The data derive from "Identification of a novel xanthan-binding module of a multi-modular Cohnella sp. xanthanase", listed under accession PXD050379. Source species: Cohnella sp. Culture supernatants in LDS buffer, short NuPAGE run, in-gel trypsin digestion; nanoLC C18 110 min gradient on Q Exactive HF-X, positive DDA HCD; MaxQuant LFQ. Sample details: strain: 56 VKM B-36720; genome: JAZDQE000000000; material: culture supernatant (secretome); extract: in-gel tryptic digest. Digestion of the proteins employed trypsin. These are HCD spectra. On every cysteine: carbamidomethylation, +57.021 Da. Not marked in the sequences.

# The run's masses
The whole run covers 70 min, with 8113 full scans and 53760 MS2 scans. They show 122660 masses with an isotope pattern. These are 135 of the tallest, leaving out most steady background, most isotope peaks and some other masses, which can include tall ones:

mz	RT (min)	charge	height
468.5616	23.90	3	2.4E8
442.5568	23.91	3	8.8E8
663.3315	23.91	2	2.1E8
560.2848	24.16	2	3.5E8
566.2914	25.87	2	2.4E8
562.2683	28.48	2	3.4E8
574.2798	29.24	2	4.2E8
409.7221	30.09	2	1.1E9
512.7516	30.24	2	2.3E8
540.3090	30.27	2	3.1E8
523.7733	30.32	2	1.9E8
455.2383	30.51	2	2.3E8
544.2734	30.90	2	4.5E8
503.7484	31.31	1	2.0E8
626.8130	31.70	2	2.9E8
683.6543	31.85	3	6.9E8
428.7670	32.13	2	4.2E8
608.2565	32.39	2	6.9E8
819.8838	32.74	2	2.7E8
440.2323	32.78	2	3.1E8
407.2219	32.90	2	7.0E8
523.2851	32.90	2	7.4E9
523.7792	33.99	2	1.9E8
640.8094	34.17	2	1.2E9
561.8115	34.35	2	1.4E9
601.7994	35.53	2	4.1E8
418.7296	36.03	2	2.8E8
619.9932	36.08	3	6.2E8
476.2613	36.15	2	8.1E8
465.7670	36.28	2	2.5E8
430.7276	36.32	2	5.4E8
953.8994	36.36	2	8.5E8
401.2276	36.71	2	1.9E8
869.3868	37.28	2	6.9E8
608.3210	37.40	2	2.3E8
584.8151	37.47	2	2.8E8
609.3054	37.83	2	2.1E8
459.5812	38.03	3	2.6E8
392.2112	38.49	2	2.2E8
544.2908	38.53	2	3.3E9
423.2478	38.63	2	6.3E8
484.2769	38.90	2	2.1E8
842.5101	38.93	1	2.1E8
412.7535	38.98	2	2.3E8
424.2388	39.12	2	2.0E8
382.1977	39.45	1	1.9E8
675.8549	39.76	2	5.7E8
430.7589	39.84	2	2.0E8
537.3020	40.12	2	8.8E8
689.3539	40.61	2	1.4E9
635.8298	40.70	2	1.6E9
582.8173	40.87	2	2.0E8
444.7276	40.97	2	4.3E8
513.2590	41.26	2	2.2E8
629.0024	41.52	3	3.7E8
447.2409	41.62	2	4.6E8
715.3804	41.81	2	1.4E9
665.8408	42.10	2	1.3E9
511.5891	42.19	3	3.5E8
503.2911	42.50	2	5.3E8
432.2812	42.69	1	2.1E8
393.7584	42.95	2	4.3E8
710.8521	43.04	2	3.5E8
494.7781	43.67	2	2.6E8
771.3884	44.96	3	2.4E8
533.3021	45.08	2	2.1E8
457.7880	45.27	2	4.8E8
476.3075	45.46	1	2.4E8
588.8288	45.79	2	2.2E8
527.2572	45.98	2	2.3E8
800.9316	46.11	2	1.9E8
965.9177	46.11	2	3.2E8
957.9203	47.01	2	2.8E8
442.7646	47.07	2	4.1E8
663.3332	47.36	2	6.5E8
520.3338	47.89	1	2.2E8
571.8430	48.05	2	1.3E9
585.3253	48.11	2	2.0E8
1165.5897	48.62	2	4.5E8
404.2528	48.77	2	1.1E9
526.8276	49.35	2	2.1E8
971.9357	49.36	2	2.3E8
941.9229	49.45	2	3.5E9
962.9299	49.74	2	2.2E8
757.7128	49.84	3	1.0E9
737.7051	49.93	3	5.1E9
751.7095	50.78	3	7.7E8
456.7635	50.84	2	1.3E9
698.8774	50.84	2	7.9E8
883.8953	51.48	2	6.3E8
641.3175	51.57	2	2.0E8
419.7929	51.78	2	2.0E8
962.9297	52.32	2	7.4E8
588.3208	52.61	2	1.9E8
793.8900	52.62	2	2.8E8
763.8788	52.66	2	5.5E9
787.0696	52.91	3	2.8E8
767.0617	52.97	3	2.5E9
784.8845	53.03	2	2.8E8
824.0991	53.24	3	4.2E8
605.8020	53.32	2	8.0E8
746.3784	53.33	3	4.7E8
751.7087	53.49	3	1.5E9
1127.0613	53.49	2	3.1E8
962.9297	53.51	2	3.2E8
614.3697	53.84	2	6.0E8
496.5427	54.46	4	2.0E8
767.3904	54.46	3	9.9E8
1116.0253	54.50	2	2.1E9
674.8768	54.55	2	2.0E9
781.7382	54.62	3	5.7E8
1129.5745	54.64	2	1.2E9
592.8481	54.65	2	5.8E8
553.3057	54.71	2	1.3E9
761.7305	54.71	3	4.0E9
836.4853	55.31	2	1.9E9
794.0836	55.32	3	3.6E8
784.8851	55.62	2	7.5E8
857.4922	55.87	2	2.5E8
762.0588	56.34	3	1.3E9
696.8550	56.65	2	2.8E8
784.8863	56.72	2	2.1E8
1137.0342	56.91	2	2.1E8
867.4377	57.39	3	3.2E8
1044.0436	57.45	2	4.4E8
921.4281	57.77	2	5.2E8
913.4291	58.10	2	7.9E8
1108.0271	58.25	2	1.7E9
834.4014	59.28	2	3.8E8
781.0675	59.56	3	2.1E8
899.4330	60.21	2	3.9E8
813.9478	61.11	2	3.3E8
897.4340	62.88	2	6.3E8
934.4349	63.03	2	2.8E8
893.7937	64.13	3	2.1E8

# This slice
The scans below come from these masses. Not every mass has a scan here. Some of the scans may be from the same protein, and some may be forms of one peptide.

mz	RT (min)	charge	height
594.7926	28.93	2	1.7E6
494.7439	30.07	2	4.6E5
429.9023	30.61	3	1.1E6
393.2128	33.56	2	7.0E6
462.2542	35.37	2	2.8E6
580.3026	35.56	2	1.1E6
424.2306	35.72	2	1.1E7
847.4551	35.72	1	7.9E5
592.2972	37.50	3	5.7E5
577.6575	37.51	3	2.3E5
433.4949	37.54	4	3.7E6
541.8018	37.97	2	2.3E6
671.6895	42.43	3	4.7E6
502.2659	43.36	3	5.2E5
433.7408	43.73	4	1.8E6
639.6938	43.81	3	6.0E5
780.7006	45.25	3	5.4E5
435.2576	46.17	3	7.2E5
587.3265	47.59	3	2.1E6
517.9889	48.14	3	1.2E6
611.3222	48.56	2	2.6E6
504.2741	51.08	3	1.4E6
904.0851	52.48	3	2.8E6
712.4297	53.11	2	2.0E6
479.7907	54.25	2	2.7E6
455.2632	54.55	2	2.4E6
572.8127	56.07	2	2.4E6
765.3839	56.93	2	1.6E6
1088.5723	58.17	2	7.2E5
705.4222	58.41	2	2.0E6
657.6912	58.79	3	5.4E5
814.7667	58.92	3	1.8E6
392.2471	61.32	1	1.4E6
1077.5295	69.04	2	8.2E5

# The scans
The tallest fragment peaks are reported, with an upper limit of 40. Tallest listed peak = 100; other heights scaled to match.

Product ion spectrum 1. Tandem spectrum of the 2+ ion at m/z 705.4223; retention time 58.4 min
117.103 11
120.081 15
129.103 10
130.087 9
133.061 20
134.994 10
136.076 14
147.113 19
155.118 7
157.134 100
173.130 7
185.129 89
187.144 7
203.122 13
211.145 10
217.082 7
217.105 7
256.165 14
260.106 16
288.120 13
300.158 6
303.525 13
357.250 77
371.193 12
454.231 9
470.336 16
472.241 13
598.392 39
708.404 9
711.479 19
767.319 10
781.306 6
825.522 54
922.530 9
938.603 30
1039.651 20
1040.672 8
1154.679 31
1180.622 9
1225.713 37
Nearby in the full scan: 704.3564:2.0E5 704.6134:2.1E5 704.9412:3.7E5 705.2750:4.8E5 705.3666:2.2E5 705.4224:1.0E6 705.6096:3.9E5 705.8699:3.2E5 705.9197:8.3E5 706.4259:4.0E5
Matched peaks: y1-H2O 129.10 | y1-NH3 130.09 | y1 147.11 | a2 157.13 | b2 185.13 | internal-LP 211.15 | internal-DT 217.08 | b3 256.17 | internal-ADT 288.12 | internal-LAD 300.16 | y3 357.25 | b4 371.19 | b5-H2O 454.23 | y4 470.34 | b5 472.24 | y6 598.39 | y7 711.48 | y8 825.52 | y9 938.60 | y10 1039.65 | y11 1154.68 | y12 1225.71
Peptide: ALADTINLGALPLK - 99%

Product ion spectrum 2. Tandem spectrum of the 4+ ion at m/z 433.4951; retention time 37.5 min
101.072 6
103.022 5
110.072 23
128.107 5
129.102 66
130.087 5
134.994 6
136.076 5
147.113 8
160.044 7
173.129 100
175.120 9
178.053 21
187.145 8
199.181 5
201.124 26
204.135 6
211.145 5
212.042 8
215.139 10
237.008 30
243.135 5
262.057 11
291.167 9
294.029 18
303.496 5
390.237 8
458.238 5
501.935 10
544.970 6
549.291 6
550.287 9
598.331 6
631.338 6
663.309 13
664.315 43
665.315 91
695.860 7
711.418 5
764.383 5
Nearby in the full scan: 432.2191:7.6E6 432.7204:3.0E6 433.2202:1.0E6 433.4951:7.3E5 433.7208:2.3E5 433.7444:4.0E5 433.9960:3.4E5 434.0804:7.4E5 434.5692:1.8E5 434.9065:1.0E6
Matched peaks: Imm-H 110.07 | y1-H2O 129.10 | y1-NH3 130.09 | y1 147.11 | y2 204.14 | b2-NH3 211.15 | y3 291.17 | y4 390.24 | y14 3+ 501.94 | y6 598.33 | y12 2+ 631.34 | y13 2+ 695.86 | y7 711.42
Peptide: VKLENGHEILAHVSGK - 99%

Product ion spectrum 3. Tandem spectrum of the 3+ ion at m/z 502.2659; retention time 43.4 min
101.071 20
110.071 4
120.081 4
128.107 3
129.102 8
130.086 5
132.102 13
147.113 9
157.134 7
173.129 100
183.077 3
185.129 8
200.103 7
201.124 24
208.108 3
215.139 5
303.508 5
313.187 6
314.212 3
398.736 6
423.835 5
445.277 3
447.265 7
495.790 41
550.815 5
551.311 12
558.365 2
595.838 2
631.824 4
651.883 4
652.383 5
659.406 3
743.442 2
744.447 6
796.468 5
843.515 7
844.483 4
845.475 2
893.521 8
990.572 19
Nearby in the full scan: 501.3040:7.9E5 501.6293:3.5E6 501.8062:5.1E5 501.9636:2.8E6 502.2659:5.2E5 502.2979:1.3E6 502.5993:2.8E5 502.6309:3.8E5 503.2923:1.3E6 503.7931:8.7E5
Matched peaks: Imm-H 110.07 | y1-H2O 129.10 | y1-NH3 130.09 | y1 147.11 | a2 215.14 | y12 2+ 631.82
Peptide: LEN[Deamidated]GHEILAHVSGK - 50% or anything else - 50%

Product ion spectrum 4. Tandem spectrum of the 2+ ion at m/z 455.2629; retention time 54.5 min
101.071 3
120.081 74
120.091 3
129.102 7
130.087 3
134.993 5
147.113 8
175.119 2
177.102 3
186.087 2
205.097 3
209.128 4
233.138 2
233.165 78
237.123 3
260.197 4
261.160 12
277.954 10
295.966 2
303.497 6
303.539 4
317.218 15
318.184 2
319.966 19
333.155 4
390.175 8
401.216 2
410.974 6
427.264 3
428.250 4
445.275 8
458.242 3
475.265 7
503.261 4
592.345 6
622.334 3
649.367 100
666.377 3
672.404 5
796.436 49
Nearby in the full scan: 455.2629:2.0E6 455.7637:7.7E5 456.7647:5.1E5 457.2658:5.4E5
Matched peaks: Imm-Q 101.07 | Imm-F 120.08 | y1-H2O 129.10 | y1-NH3 130.09 | y1 147.11 | internal-FG-CO 177.10 | internal-QG 186.09 | internal-FG 205.10 | a2 233.17 | y2 260.20 | b2 261.16 | y3 317.22 | b3 318.18 | internal-GFQ 333.16 | internal-GFQG 390.18 | y4-H2O 427.26 | y4-NH3 428.25 | y4 445.28 | y5 592.35 | y6 649.37 | y7 796.44
Peptide: LFGFQGLK - 99%

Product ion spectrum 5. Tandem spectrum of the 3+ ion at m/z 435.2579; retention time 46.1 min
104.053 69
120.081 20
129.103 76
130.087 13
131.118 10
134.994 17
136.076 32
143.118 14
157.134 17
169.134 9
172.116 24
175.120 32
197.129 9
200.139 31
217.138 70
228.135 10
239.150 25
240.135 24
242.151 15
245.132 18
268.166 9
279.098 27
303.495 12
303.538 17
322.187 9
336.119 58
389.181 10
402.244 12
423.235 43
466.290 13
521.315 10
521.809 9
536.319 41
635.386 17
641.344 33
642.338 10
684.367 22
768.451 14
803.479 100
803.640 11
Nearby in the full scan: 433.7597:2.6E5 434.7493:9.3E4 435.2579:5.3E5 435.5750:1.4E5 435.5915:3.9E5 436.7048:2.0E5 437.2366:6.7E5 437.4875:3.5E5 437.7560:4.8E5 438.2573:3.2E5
Matched peaks: Imm-M 104.05 | Imm-F 120.08 | y1 175.12 | a2 217.14 | internal-LQ 242.15 | b2 245.13 | internal-PAV 268.17 | y2 322.19 | y7 2+ 402.24 | y3 423.24 | y8 2+ 466.29 | y9-H2O 2+ 521.32 | y9-NH3 2+ 521.81 | y4 536.32 | y5 635.39 | b7 768.45 | y7 803.48
Peptide: MLQKPAVLTFR - 99%

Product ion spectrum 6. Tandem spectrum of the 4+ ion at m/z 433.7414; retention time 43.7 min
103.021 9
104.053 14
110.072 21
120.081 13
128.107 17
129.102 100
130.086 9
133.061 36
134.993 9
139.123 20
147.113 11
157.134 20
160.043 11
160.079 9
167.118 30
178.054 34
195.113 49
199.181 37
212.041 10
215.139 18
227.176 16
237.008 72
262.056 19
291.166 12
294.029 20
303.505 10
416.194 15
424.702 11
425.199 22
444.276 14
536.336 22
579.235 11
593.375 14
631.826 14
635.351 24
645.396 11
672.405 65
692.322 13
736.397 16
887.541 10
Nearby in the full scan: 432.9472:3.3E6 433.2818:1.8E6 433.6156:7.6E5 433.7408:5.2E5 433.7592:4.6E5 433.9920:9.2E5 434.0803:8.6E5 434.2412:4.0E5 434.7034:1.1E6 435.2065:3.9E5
Matched peaks: Imm-H 110.07 | y1-H2O 129.10 | y1-NH3 130.09 | y1 147.11 | y3 291.17 | y12 2+ 631.83
Peptide: VKLEN[Deamidated]GHEILAHVSGK - 50% or anything else - 50%

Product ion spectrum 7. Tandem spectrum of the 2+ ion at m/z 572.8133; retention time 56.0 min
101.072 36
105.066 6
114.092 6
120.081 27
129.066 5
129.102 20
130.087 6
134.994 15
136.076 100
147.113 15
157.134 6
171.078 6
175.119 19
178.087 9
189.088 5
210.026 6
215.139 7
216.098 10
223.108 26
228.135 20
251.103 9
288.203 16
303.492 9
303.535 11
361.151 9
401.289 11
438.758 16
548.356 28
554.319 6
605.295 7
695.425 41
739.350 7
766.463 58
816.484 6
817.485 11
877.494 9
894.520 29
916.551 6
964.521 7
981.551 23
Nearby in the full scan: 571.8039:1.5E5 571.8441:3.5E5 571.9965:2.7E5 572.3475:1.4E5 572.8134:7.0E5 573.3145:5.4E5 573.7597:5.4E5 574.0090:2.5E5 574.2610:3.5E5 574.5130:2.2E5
Matched peaks: Imm-Q 101.07 | Imm-F 120.08 | Imm-Y 136.08 | y1 175.12 | internal-SQ 216.10 | a2 223.11 | b2 251.10 | y2 288.20 | b3-H2O 361.15 | y3 401.29 | y4 548.36 | y5 695.43 | y6 766.46 | y7-NH3 877.49 | y7 894.52 | y8-NH3 964.52 | y8 981.55
Peptide: YSQAFFILR - 99%

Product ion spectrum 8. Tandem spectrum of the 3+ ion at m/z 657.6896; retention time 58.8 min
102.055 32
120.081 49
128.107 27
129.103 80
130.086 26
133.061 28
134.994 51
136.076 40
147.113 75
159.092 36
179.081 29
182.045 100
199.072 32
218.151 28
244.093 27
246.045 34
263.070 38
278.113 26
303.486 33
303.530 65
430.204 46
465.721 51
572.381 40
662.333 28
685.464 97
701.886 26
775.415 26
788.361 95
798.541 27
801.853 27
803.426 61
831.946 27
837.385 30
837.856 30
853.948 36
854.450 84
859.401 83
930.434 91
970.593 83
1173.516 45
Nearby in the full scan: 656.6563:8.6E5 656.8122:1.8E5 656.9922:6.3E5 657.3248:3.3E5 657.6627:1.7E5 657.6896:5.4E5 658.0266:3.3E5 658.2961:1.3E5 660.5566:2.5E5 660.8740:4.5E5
Matched peaks: Imm-E 102.06 | y1-H2O 129.10 | y1-NH3 130.09 | y1 147.11 | internal-AGD 244.09 | b7 2+ 430.20 | b8 2+ 465.72 | y6 572.38 | y7 685.46 | b6 788.36 | y8 798.54 | b7 859.40 | b8 930.43 | y10 970.59 | b11 1173.52
Peptide: RVE[Methyl]MEEAAAGDIIAIAGIK - 10% or RVEMEE[Methyl]AAAGDIIAIAGIK - 10% or RVEME[Methyl]EAAAGDIIAIAGIK - 10% or R[Methyl]VEMEEAAAGDIIAIAGIK - 5% or anything else - 65%

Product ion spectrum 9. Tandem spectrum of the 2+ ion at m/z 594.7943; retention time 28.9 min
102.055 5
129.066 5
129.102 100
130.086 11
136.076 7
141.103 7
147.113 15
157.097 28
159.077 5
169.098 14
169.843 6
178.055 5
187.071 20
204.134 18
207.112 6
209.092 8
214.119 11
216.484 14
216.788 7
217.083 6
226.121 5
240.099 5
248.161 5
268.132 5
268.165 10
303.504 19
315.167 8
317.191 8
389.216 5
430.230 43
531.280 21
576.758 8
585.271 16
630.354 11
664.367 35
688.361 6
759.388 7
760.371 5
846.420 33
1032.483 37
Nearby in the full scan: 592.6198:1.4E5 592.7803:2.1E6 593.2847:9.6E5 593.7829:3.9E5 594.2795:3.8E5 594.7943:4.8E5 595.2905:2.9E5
Matched peaks: Imm-E 102.06 | a2 129.10 | y1-NH3 130.09 | y1 147.11 | b2 157.10 | internal-GE-CO 159.08 | internal-GE 187.07 | y2 204.13 | b3 214.12 | internal-ES 217.08 | y3-H2O 315.17 | y4 430.23 | y5 531.28 | y7 759.39 | y8 846.42 | y10 1032.48
Peptide: GVGESEVTPEGK - 99%

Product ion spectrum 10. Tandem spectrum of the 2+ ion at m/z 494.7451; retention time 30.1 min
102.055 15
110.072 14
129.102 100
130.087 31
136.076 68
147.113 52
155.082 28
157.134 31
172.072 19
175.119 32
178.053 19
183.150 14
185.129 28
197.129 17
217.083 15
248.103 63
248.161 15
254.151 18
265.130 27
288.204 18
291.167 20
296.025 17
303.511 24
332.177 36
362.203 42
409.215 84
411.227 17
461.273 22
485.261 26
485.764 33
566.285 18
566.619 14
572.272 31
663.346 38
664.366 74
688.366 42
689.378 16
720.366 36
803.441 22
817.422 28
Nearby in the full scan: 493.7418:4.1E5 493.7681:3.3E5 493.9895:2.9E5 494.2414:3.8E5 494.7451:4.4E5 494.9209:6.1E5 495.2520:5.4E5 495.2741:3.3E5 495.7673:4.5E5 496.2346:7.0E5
Matched peaks: Imm-E 102.06 | Imm-Y 136.08 | b2 172.07 | y1 175.12 | internal-GPV 254.15 | y5 2+ 332.18 | y7 2+ 409.22 | y5 663.35 | y6 720.37 | y7 817.42
Peptide: GNPGPVEYR - 90%

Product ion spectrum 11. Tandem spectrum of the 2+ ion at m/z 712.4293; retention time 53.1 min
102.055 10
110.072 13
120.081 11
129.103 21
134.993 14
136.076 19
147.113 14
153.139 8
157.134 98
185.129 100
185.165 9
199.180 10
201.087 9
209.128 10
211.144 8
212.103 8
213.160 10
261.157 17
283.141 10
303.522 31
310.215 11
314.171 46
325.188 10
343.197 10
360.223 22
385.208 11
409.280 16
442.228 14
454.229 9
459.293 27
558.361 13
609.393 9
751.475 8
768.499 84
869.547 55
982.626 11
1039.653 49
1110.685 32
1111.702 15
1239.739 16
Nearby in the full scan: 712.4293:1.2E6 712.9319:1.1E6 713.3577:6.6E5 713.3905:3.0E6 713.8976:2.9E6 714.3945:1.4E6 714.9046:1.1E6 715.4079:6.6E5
Matched peaks: Imm-E 102.06 | y1-H2O 129.10 | y1 147.11 | a2 157.13 | b2 185.13 | internal-IV-CO 185.17 | internal-EA 201.09 | internal-PI 211.14 | internal-IV 213.16 | y2 261.16 | internal-PIV 310.22 | b3 314.17 | y3-NH3 343.20 | y3 360.22 | b4 385.21 | internal-PIVV 409.28 | b5 442.23 | y4 459.29 | y5 558.36 | y7-NH3 751.48 | y7 768.50 | y8 869.55 | y9 982.63 | y10 1039.65 | y11 1110.69 | y12 1239.74
Peptide: ALEAGLTPIVVVNK - 99%

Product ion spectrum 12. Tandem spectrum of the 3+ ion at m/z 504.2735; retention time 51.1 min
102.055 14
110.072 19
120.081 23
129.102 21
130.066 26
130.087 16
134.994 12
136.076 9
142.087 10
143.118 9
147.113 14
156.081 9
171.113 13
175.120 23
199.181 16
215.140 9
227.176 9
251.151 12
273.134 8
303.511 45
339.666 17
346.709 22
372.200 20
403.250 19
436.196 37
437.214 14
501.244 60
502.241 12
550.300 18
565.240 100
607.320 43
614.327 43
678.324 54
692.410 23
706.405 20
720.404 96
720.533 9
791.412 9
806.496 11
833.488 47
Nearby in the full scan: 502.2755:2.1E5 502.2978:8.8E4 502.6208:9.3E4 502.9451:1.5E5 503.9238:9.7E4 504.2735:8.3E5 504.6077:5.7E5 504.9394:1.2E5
Matched peaks: Imm-E 102.06 | Imm-H 110.07 | internal-LG-CO 143.12 | internal-LG 171.11 | y1 175.12 | internal-IL-CO 199.18 | internal-IL 227.18 | internal-LH 251.15 | y5 2+ 339.67 | y3-CH4SO 372.20 | y3 436.20 | b4 437.21 | y4-CH4SO 501.24 | b5 550.30 | y4 565.24 | b6 607.32 | y5-CH4SO 614.33 | y5 678.32 | a7 692.41 | b7 720.40 | y6 791.41 | b8 833.49
Peptide: GELHLGILIENM[Oxidation]R - 99%

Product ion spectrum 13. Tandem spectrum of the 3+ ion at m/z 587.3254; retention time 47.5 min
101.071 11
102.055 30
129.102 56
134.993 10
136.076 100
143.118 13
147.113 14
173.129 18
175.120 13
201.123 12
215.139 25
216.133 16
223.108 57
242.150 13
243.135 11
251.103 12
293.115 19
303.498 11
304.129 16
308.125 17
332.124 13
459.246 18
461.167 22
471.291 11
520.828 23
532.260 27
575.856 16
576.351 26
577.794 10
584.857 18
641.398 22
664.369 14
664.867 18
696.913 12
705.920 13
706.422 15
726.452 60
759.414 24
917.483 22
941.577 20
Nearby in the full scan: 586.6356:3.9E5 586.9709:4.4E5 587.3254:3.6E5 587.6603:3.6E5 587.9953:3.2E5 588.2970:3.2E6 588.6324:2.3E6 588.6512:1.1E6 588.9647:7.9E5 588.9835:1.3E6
Matched peaks: Imm-Q 101.07 | a1 102.06 | Imm-Y 136.08 | y1 175.12 | internal-EL-CO 215.14 | internal-SK 216.13 | internal-LQ 242.15 | internal-EL 243.14 | internal-YE 293.12 | b3-H2O 332.12 | b4-H2O 461.17 | y8 2+ 471.29 | y9 2+ 520.83 | y10-H2O 2+ 575.86 | y10 2+ 584.86 | y11 2+ 641.40 | y12-H2O 2+ 696.91 | y12 2+ 705.92 | y12 2+ isotope 706.42 | y6 726.45 | y8 941.58
Peptide: EGYELQVSKPEVILR - 99%

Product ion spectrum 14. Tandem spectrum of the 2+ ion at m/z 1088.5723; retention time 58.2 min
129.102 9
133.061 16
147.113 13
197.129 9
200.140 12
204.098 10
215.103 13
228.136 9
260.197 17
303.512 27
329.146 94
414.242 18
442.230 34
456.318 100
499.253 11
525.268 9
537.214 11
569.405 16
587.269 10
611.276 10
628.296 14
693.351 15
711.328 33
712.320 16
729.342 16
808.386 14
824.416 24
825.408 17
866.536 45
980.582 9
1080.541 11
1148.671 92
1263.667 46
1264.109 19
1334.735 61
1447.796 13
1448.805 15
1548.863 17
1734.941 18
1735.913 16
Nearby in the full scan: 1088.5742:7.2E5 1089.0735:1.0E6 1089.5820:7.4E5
Matched peaks: y1-H2O 129.10 | y1 147.11 | internal-PV 197.13 | internal-NI-CO 200.14 | b2 215.10 | internal-NI 228.14 | y2 260.20 | b3 329.15 | b4 442.23 | y4 456.32 | b5 499.25 | y5 569.41 | b6 628.30 | b7-H2O 711.33 | b7-NH3 712.32 | b7 729.34 | b8-H2O 824.42 | b8-NH3 825.41 | y8 866.54 | y9 980.58 | y11 1148.67 | y13 1334.74 | y15 1548.86 | y17 1734.94
Peptide: DVNIGETIADPANPEALPVLK - 90%

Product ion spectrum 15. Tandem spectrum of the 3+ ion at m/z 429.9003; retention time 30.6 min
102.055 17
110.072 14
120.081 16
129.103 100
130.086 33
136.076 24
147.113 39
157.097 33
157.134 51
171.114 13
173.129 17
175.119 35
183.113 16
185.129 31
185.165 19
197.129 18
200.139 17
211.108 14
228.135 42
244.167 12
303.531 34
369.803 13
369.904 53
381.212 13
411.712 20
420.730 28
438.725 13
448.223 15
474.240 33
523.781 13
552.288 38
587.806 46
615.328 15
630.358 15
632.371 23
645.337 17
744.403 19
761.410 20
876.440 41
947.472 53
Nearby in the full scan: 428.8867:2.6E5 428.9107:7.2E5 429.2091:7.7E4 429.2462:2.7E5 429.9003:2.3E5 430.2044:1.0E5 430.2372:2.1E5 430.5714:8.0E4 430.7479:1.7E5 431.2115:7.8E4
Matched peaks: Imm-E 102.06 | y1-H2O 129.10 | y1-NH3 130.09 | y1 147.11 | internal-GV 157.10 | a2 157.13 | internal-VA 171.11 | b2 185.13 | internal-AGV 228.14 | y6 2+ 381.21 | y7 2+ 438.73 | y8 2+ 474.24 | y9 2+ 523.78 | y10 2+ 552.29 | y11 2+ 587.81 | y5 632.37 | y6-NH3 744.40 | y6 761.41 | y7 876.44 | y8 947.47
Peptide: IAGVADETEVRK - 99%

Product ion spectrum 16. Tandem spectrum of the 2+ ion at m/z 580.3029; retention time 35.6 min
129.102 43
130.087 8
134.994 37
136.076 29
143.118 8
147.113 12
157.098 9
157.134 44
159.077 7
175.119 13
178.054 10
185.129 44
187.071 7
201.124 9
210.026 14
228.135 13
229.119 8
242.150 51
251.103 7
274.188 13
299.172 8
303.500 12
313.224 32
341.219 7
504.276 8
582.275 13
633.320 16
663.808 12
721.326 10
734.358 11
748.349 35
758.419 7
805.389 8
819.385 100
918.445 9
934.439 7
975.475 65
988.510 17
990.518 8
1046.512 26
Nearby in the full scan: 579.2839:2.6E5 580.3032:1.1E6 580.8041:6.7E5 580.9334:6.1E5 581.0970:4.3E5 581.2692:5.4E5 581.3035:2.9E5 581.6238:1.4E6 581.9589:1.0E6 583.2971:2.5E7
Compared with scan 15, the neutral mass is about 128.09 Da lighter. The peaks in common include scan 15's b2. Moved by the same mass: scan 15's y5 to 504.28 (y4 here), y6 to 633.32 (y5 here), y7 to 748.35 (y6 here), y8 to 819.39 (y7 here).
Matched peaks: internal-GV-CO 129.10 | internal-GV 157.10 | a2 157.13 | internal-AD-CO 159.08 | y1 175.12 | b2 185.13 | internal-AD 187.07 | internal-EV-CO 201.12 | internal-AGV 228.14 | internal-EV 229.12 | b3 242.15 | y2 274.19 | internal-AGVA 299.17 | a4 313.22 | b4 341.22 | y4 504.28 | y5 633.32 | y6 748.35 | y7 819.39 | y8 918.45 | y9 975.48 | y10 1046.51
Peptide: IAGVADETEVR - 99%

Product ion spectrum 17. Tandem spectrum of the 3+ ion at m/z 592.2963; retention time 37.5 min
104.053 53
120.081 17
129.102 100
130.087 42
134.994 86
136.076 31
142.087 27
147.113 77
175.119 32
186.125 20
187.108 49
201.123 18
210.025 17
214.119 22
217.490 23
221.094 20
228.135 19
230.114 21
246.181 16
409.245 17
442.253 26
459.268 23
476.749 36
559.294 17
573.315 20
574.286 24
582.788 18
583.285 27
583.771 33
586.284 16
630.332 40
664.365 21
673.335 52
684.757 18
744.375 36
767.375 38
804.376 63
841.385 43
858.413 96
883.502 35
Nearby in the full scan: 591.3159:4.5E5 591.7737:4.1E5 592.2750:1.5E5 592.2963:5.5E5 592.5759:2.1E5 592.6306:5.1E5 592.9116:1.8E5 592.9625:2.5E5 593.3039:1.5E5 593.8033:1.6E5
Matched peaks: Imm-M 104.05 | y1 175.12 | y4 459.27 | b5 559.29 | y5 573.32 | y6 630.33 | b6 673.34 | y7 744.38 | b7 804.38 | y8-NH3 841.39 | y8 858.41
Peptide: KAEMVNMINNGNGQVR - 99%

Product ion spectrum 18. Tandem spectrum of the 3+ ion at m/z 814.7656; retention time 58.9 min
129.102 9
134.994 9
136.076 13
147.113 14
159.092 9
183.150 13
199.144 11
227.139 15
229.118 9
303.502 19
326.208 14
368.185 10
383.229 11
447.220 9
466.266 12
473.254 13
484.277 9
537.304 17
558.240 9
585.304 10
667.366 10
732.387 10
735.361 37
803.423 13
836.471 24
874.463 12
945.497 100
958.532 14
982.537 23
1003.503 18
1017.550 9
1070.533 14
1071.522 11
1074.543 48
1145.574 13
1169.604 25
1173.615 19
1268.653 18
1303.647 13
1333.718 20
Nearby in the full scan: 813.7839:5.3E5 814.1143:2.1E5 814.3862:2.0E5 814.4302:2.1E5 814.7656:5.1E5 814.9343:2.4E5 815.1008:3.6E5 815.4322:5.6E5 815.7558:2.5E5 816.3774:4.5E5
Matched peaks: internal-VV 199.14 | internal-EV 229.12 | y6 2+ 368.19 | y8 2+ 473.25 | b11 2+ 585.30 | y6 735.36 | y8 945.50 | b10 1070.53 | y9 1074.54 | b11 1169.60 | y10 1173.62
Peptide: AKEDVIEVEGVVVEPLPNAMFR with an M+1 precursor - 90%

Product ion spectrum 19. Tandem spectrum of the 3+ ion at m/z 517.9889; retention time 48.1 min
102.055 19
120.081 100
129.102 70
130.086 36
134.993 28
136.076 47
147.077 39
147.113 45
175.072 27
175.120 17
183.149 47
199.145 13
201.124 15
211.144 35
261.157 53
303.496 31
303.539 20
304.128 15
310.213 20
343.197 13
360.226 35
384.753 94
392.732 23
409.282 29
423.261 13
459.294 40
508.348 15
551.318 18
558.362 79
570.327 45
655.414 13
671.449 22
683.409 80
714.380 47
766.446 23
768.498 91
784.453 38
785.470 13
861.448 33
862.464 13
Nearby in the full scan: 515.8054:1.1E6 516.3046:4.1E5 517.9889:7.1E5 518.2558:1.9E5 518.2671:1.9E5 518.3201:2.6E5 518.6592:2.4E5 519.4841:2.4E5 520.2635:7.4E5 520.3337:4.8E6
Compared with scan 11, this peptide measures about 128.10 Da heavier. Shared peaks include scan 11's y1, y2, y3, y4, y5 and y7. Shifted by that mass: scan 11's b5 to 570.33 (b6 here).
Matched peaks: Imm-E 102.06 | y1-H2O 129.10 | y1-NH3 130.09 | y1 147.11 | internal-PI-CO 183.15 | internal-VV 199.15 | internal-PI 211.14 | y2 261.16 | internal-PIV 310.21 | y3-NH3 343.20 | y3 360.23 | y7 2+ 384.75 | b8 2+ 392.73 | internal-PIVV 409.28 | y4 459.29 | internal-PIVVV 508.35 | y5 558.36 | b6 570.33 | a7 655.41 | y6 671.45 | b7 683.41 | b8-H2O 766.45 | y7 768.50 | b8 784.45
Peptide: KALEAGLTPIVVVNK - 99%

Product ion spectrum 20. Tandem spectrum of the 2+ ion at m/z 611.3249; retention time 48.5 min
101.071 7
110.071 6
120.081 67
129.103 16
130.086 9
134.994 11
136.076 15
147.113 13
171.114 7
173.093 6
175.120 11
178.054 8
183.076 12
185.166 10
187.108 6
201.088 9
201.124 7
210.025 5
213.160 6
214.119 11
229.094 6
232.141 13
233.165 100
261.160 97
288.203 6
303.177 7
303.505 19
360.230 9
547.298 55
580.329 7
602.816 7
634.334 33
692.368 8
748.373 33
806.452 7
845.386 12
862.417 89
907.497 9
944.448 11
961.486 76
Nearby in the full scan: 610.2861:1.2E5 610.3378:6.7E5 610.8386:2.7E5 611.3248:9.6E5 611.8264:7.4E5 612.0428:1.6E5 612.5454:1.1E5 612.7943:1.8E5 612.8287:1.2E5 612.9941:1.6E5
Matched peaks: Imm-F 120.08 | y1 175.12 | internal-LV-CO 185.17 | internal-LV 213.16 | internal-VN 214.12 | internal-NN 229.09 | y2 232.14 | a2 233.17 | b2 261.16 | y3 303.18 | b3 360.23 | y5 547.30 | precursor-NH3 2+ 602.82 | y6 634.33 | y7 748.37 | y8-NH3 845.39 | y8 862.42 | y9 961.49
Peptide: FLVNNSPFAGR - 99%

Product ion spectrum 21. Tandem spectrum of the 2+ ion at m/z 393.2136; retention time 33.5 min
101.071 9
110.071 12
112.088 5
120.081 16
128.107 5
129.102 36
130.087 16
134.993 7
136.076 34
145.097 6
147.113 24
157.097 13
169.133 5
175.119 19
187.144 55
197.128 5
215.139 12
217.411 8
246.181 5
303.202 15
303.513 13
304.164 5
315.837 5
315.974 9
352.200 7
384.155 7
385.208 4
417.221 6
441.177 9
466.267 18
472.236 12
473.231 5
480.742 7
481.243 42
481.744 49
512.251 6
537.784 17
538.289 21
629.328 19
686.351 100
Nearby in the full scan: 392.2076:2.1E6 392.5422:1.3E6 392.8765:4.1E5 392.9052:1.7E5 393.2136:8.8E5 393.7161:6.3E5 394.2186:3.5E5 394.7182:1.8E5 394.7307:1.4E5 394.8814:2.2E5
Matched peaks: a2 129.10 | y1-NH3 130.09 | Imm-Y 136.08 | y1 147.11 | b2 157.10 | y2 246.18 | y3 303.20 | internal-GYY 384.16 | internal-GYYG 441.18 | y4 466.27 | y5 629.33 | y6 686.35
Peptide: VGYYGVK - 99%

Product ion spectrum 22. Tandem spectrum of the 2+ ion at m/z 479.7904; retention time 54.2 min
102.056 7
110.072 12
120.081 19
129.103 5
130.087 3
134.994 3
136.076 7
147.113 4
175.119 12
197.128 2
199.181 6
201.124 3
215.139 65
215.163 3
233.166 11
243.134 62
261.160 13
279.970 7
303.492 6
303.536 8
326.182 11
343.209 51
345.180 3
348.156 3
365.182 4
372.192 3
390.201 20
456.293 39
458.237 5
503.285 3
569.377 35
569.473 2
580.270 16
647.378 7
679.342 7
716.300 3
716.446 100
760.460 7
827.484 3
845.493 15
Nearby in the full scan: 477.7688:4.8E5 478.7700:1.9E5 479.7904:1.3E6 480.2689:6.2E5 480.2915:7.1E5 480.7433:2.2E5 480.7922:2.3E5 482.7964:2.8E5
Matched peaks: Imm-E 102.06 | Imm-F 120.08 | y1 175.12 | a2 215.14 | internal-FL-CO 233.17 | b2 243.13 | internal-FL 261.16 | y3-NH3 326.18 | y3 343.21 | b3-H2O 372.19 | b3 390.20 | y4 456.29 | b4 503.29 | y5 569.38 | y6 716.45 | y7-H2O 827.48 | y7 845.49
Peptide: LEFLIPAR - 99%

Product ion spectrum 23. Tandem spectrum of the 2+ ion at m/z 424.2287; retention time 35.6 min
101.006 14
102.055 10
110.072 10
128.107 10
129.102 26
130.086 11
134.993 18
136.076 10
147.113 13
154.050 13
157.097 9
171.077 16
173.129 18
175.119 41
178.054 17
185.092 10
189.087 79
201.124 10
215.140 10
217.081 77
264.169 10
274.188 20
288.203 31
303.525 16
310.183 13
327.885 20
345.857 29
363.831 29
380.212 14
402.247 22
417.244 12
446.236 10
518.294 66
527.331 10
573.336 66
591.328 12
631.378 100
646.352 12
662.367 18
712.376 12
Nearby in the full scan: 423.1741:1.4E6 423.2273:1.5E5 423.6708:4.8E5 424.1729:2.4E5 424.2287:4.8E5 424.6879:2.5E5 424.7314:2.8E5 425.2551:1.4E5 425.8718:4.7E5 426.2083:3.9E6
Matched peaks: Imm-E 102.06 | y1 175.12 | a2 189.09 | internal-IT 215.14 | b2 217.08 | y2 288.20 | y3 417.24 | y4 518.29 | y5 631.38
Peptide: SEITELR - 90%

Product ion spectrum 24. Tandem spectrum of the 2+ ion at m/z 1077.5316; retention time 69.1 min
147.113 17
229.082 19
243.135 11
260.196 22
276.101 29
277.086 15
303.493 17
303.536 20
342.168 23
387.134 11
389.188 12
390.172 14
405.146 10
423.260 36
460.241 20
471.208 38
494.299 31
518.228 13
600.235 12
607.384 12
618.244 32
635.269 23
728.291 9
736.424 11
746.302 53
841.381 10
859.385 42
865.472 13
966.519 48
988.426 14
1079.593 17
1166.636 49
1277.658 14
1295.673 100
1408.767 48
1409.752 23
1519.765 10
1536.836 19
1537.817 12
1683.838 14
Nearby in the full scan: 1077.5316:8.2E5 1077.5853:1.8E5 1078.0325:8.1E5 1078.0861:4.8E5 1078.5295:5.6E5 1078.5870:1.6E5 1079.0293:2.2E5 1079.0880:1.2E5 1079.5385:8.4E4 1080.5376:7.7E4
Matched peaks: y1 147.11 | b2 229.08 | internal-LE 243.14 | y2 260.20 | internal-M[Oxidation]Q 276.10 | internal-EM[Oxidation] 277.09 | b3 342.17 | internal-EM[Oxidation]Q-H2O 387.13 | internal-M[Oxidation]QI 389.19 | internal-LEM[Oxidation] 390.17 | internal-EM[Oxidation]Q 405.15 | y3 423.26 | b4 471.21 | y4 494.30 | internal-LEM[Oxidation]Q 518.23 | b5-H2O 600.24 | y5 607.38 | b5 618.24 | b6-H2O 728.29 | y6 736.42 | b6 746.30 | b7-H2O 841.38 | b7 859.39 | y7 865.47 | y8 966.52 | b8 988.43 | y9 1079.59 | y10 1166.64 | y11-H2O 1277.66 | y11 1295.67 | y12 1408.77 | y13-NH3 1519.77 | y13 1536.84 | y14 1683.84
Peptide: [Acetyl]-ADLEM[Oxidation]QIESLTEELAYLK - 85% or anything else - 15%

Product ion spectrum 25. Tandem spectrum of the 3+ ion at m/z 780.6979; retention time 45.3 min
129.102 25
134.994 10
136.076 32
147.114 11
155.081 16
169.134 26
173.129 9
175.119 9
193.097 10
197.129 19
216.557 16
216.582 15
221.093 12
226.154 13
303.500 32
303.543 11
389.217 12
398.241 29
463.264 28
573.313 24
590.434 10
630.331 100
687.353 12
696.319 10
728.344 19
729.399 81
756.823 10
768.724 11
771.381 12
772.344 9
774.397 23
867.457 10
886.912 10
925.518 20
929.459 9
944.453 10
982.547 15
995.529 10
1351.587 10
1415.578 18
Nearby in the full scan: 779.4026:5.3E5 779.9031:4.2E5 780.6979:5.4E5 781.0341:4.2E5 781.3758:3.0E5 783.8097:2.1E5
Matched peaks: Imm-Y 136.08 | internal-GP 155.08 | internal-PV-CO 169.13 | y1 175.12 | a2 193.10 | internal-PV 197.13 | b2 221.09 | y10 2+ 463.26 | y6 573.31 | y7 630.33 | y8 729.40 | b14 2+ 756.82 | y16-H2O 2+ 774.40 | y10 925.52 | y11 982.55 | b13 1415.58
Peptide: GYGVM[Oxidation]NHAFDSYGPVVGGQVGGR - 90%

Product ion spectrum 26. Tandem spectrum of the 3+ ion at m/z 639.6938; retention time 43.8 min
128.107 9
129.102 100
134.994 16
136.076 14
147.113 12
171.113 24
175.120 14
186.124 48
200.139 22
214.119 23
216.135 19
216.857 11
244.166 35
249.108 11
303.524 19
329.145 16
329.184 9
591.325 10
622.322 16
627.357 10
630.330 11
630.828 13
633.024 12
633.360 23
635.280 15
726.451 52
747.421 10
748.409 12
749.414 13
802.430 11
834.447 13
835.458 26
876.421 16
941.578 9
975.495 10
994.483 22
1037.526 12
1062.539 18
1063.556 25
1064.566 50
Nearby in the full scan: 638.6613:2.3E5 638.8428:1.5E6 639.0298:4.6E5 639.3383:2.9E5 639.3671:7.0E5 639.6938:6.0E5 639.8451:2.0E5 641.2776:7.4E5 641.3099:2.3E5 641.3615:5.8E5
Matched peaks: Imm-Y 136.08 | y1 175.12 | precursor-H2O 3+ 633.36 | b5 635.28 | y6 726.45 | b7 876.42 | y8 941.58 | b8 975.50
Peptide: REGYELQVSKPEVILR with an M+1 precursor - 90%

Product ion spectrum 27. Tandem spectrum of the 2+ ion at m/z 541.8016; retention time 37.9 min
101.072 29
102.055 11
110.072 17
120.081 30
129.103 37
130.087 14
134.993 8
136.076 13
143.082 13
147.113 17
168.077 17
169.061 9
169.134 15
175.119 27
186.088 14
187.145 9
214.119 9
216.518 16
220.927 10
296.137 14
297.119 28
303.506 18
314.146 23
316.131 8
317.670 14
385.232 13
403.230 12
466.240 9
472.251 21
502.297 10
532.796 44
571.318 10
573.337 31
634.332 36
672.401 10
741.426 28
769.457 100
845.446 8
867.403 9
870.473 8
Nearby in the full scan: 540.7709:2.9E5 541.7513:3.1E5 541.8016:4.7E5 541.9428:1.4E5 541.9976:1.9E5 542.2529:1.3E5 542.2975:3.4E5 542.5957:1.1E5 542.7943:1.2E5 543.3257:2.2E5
Matched peaks: a1 101.07 | b2-H2O 168.08 | b2-NH3 169.06 | y1 175.12 | b2 186.09 | b3-H2O 296.14 | b3-NH3 297.12 | b3 314.15 | y7 2+ 385.23 | y3 403.23 | y4 502.30 | precursor-H2O 2+ 532.80 | y5 573.34 | y6 672.40 | y7 769.46
Peptide: QGQPVAVLDR - 99%

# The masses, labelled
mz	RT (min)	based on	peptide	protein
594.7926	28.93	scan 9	GVGESEVTPEGK	secD
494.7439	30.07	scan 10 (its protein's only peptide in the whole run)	GNPGPVEYR	Ribonuclease H (A0ABT6TEN7) (rests on one peptide)
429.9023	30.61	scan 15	IAGVADETEVRK	secD
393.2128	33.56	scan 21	VGYYGVK	secD
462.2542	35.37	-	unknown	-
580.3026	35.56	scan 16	IAGVADETEVR	secD
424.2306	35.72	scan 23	SEITELR	KRT10 of Homo sapiens (or a close relative), a contaminant
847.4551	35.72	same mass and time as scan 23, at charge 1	SEITELR	KRT10 of Homo sapiens (or a close relative), a contaminant
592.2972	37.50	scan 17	KAEMVNMINNGNGQVR	a variant or close relative of typA
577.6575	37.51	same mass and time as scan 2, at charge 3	VKLENGHEILAHVSGK	infA
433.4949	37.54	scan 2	VKLENGHEILAHVSGK	infA
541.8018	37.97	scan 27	QGQPVAVLDR	typA
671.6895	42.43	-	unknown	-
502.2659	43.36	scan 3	LEN[Deamidated]GHEILAHVSGK (only a guess)	infA, if the peptide is right
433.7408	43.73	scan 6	VKLEN[Deamidated]GHEILAHVSGK (only a guess)	infA, if the peptide is right
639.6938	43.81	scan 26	REGYELQVSKPEVILR with an M+1 precursor	typA
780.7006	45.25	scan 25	GYGVM[Oxidation]NHAFDSYGPVVGGQVGGR	typA
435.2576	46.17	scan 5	MLQKPAVLTFR	secD
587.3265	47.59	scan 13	EGYELQVSKPEVILR	typA
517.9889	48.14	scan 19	KALEAGLTPIVVVNK	typA
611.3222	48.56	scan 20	FLVNNSPFAGR	typA
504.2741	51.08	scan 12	GELHLGILIENM[Oxidation]R	typA
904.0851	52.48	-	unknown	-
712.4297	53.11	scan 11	ALEAGLTPIVVVNK	typA
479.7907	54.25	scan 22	LEFLIPAR	typA
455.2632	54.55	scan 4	LFGFQGLK	typA
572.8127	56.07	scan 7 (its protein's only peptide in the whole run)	YSQAFFILR	DUF975 family protein (A0ABT6TPV3) (rests on one peptide)
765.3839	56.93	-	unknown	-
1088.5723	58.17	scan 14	DVNIGETIADPANPEALPVLK	typA
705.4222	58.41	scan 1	ALADTINLGALPLK	secD
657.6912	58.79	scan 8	RVE[Methyl]MEEAAAGDIIAIAGIK (only a guess)	typA, if the peptide is right
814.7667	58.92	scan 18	AKEDVIEVEGVVVEPLPNAMFR with an M+1 precursor	infA
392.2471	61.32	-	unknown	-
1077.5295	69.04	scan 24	[Acetyl]-ADLEM[Oxidation]QIESLTEELAYLK	KRT10 of Homo sapiens (or a close relative), a contaminant

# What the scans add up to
- Scans 1, 5, 9, 15, 16 and 21: 6 peptides of Protein translocase subunit SecD (secD, A0ABT6TDK3, Cohnella hashimotonis). These scans cover residues 74-85, 92-114, 210-223 and 403-409 of its 416 residues.
- Scans 2 and 18: 2 peptides of Translation initiation factor IF-1 (infA, A0ABT6T9C3, Cohnella hashimotonis). These scans cover residues 2-39 of its 71 residues. Scans 3 and 6 may belong here too.
- Scans 4, 11, 12, 13, 14, 17, 19, 20, 22, 25, 26 and 27: 12 peptides of Large ribosomal subunit assembly factor BipA (typA, A0ABT6TIC8, Cohnella hashimotonis) or of its close relatives. Scan 8 may belong here too.
- Scans 23 and 24: 2 peptides of Keratin, type I cytoskeletal 10 (KRT10, P13645, Homo sapiens), a common contaminant. These scans cover residues 267-284 and 363-369 of its 584 residues.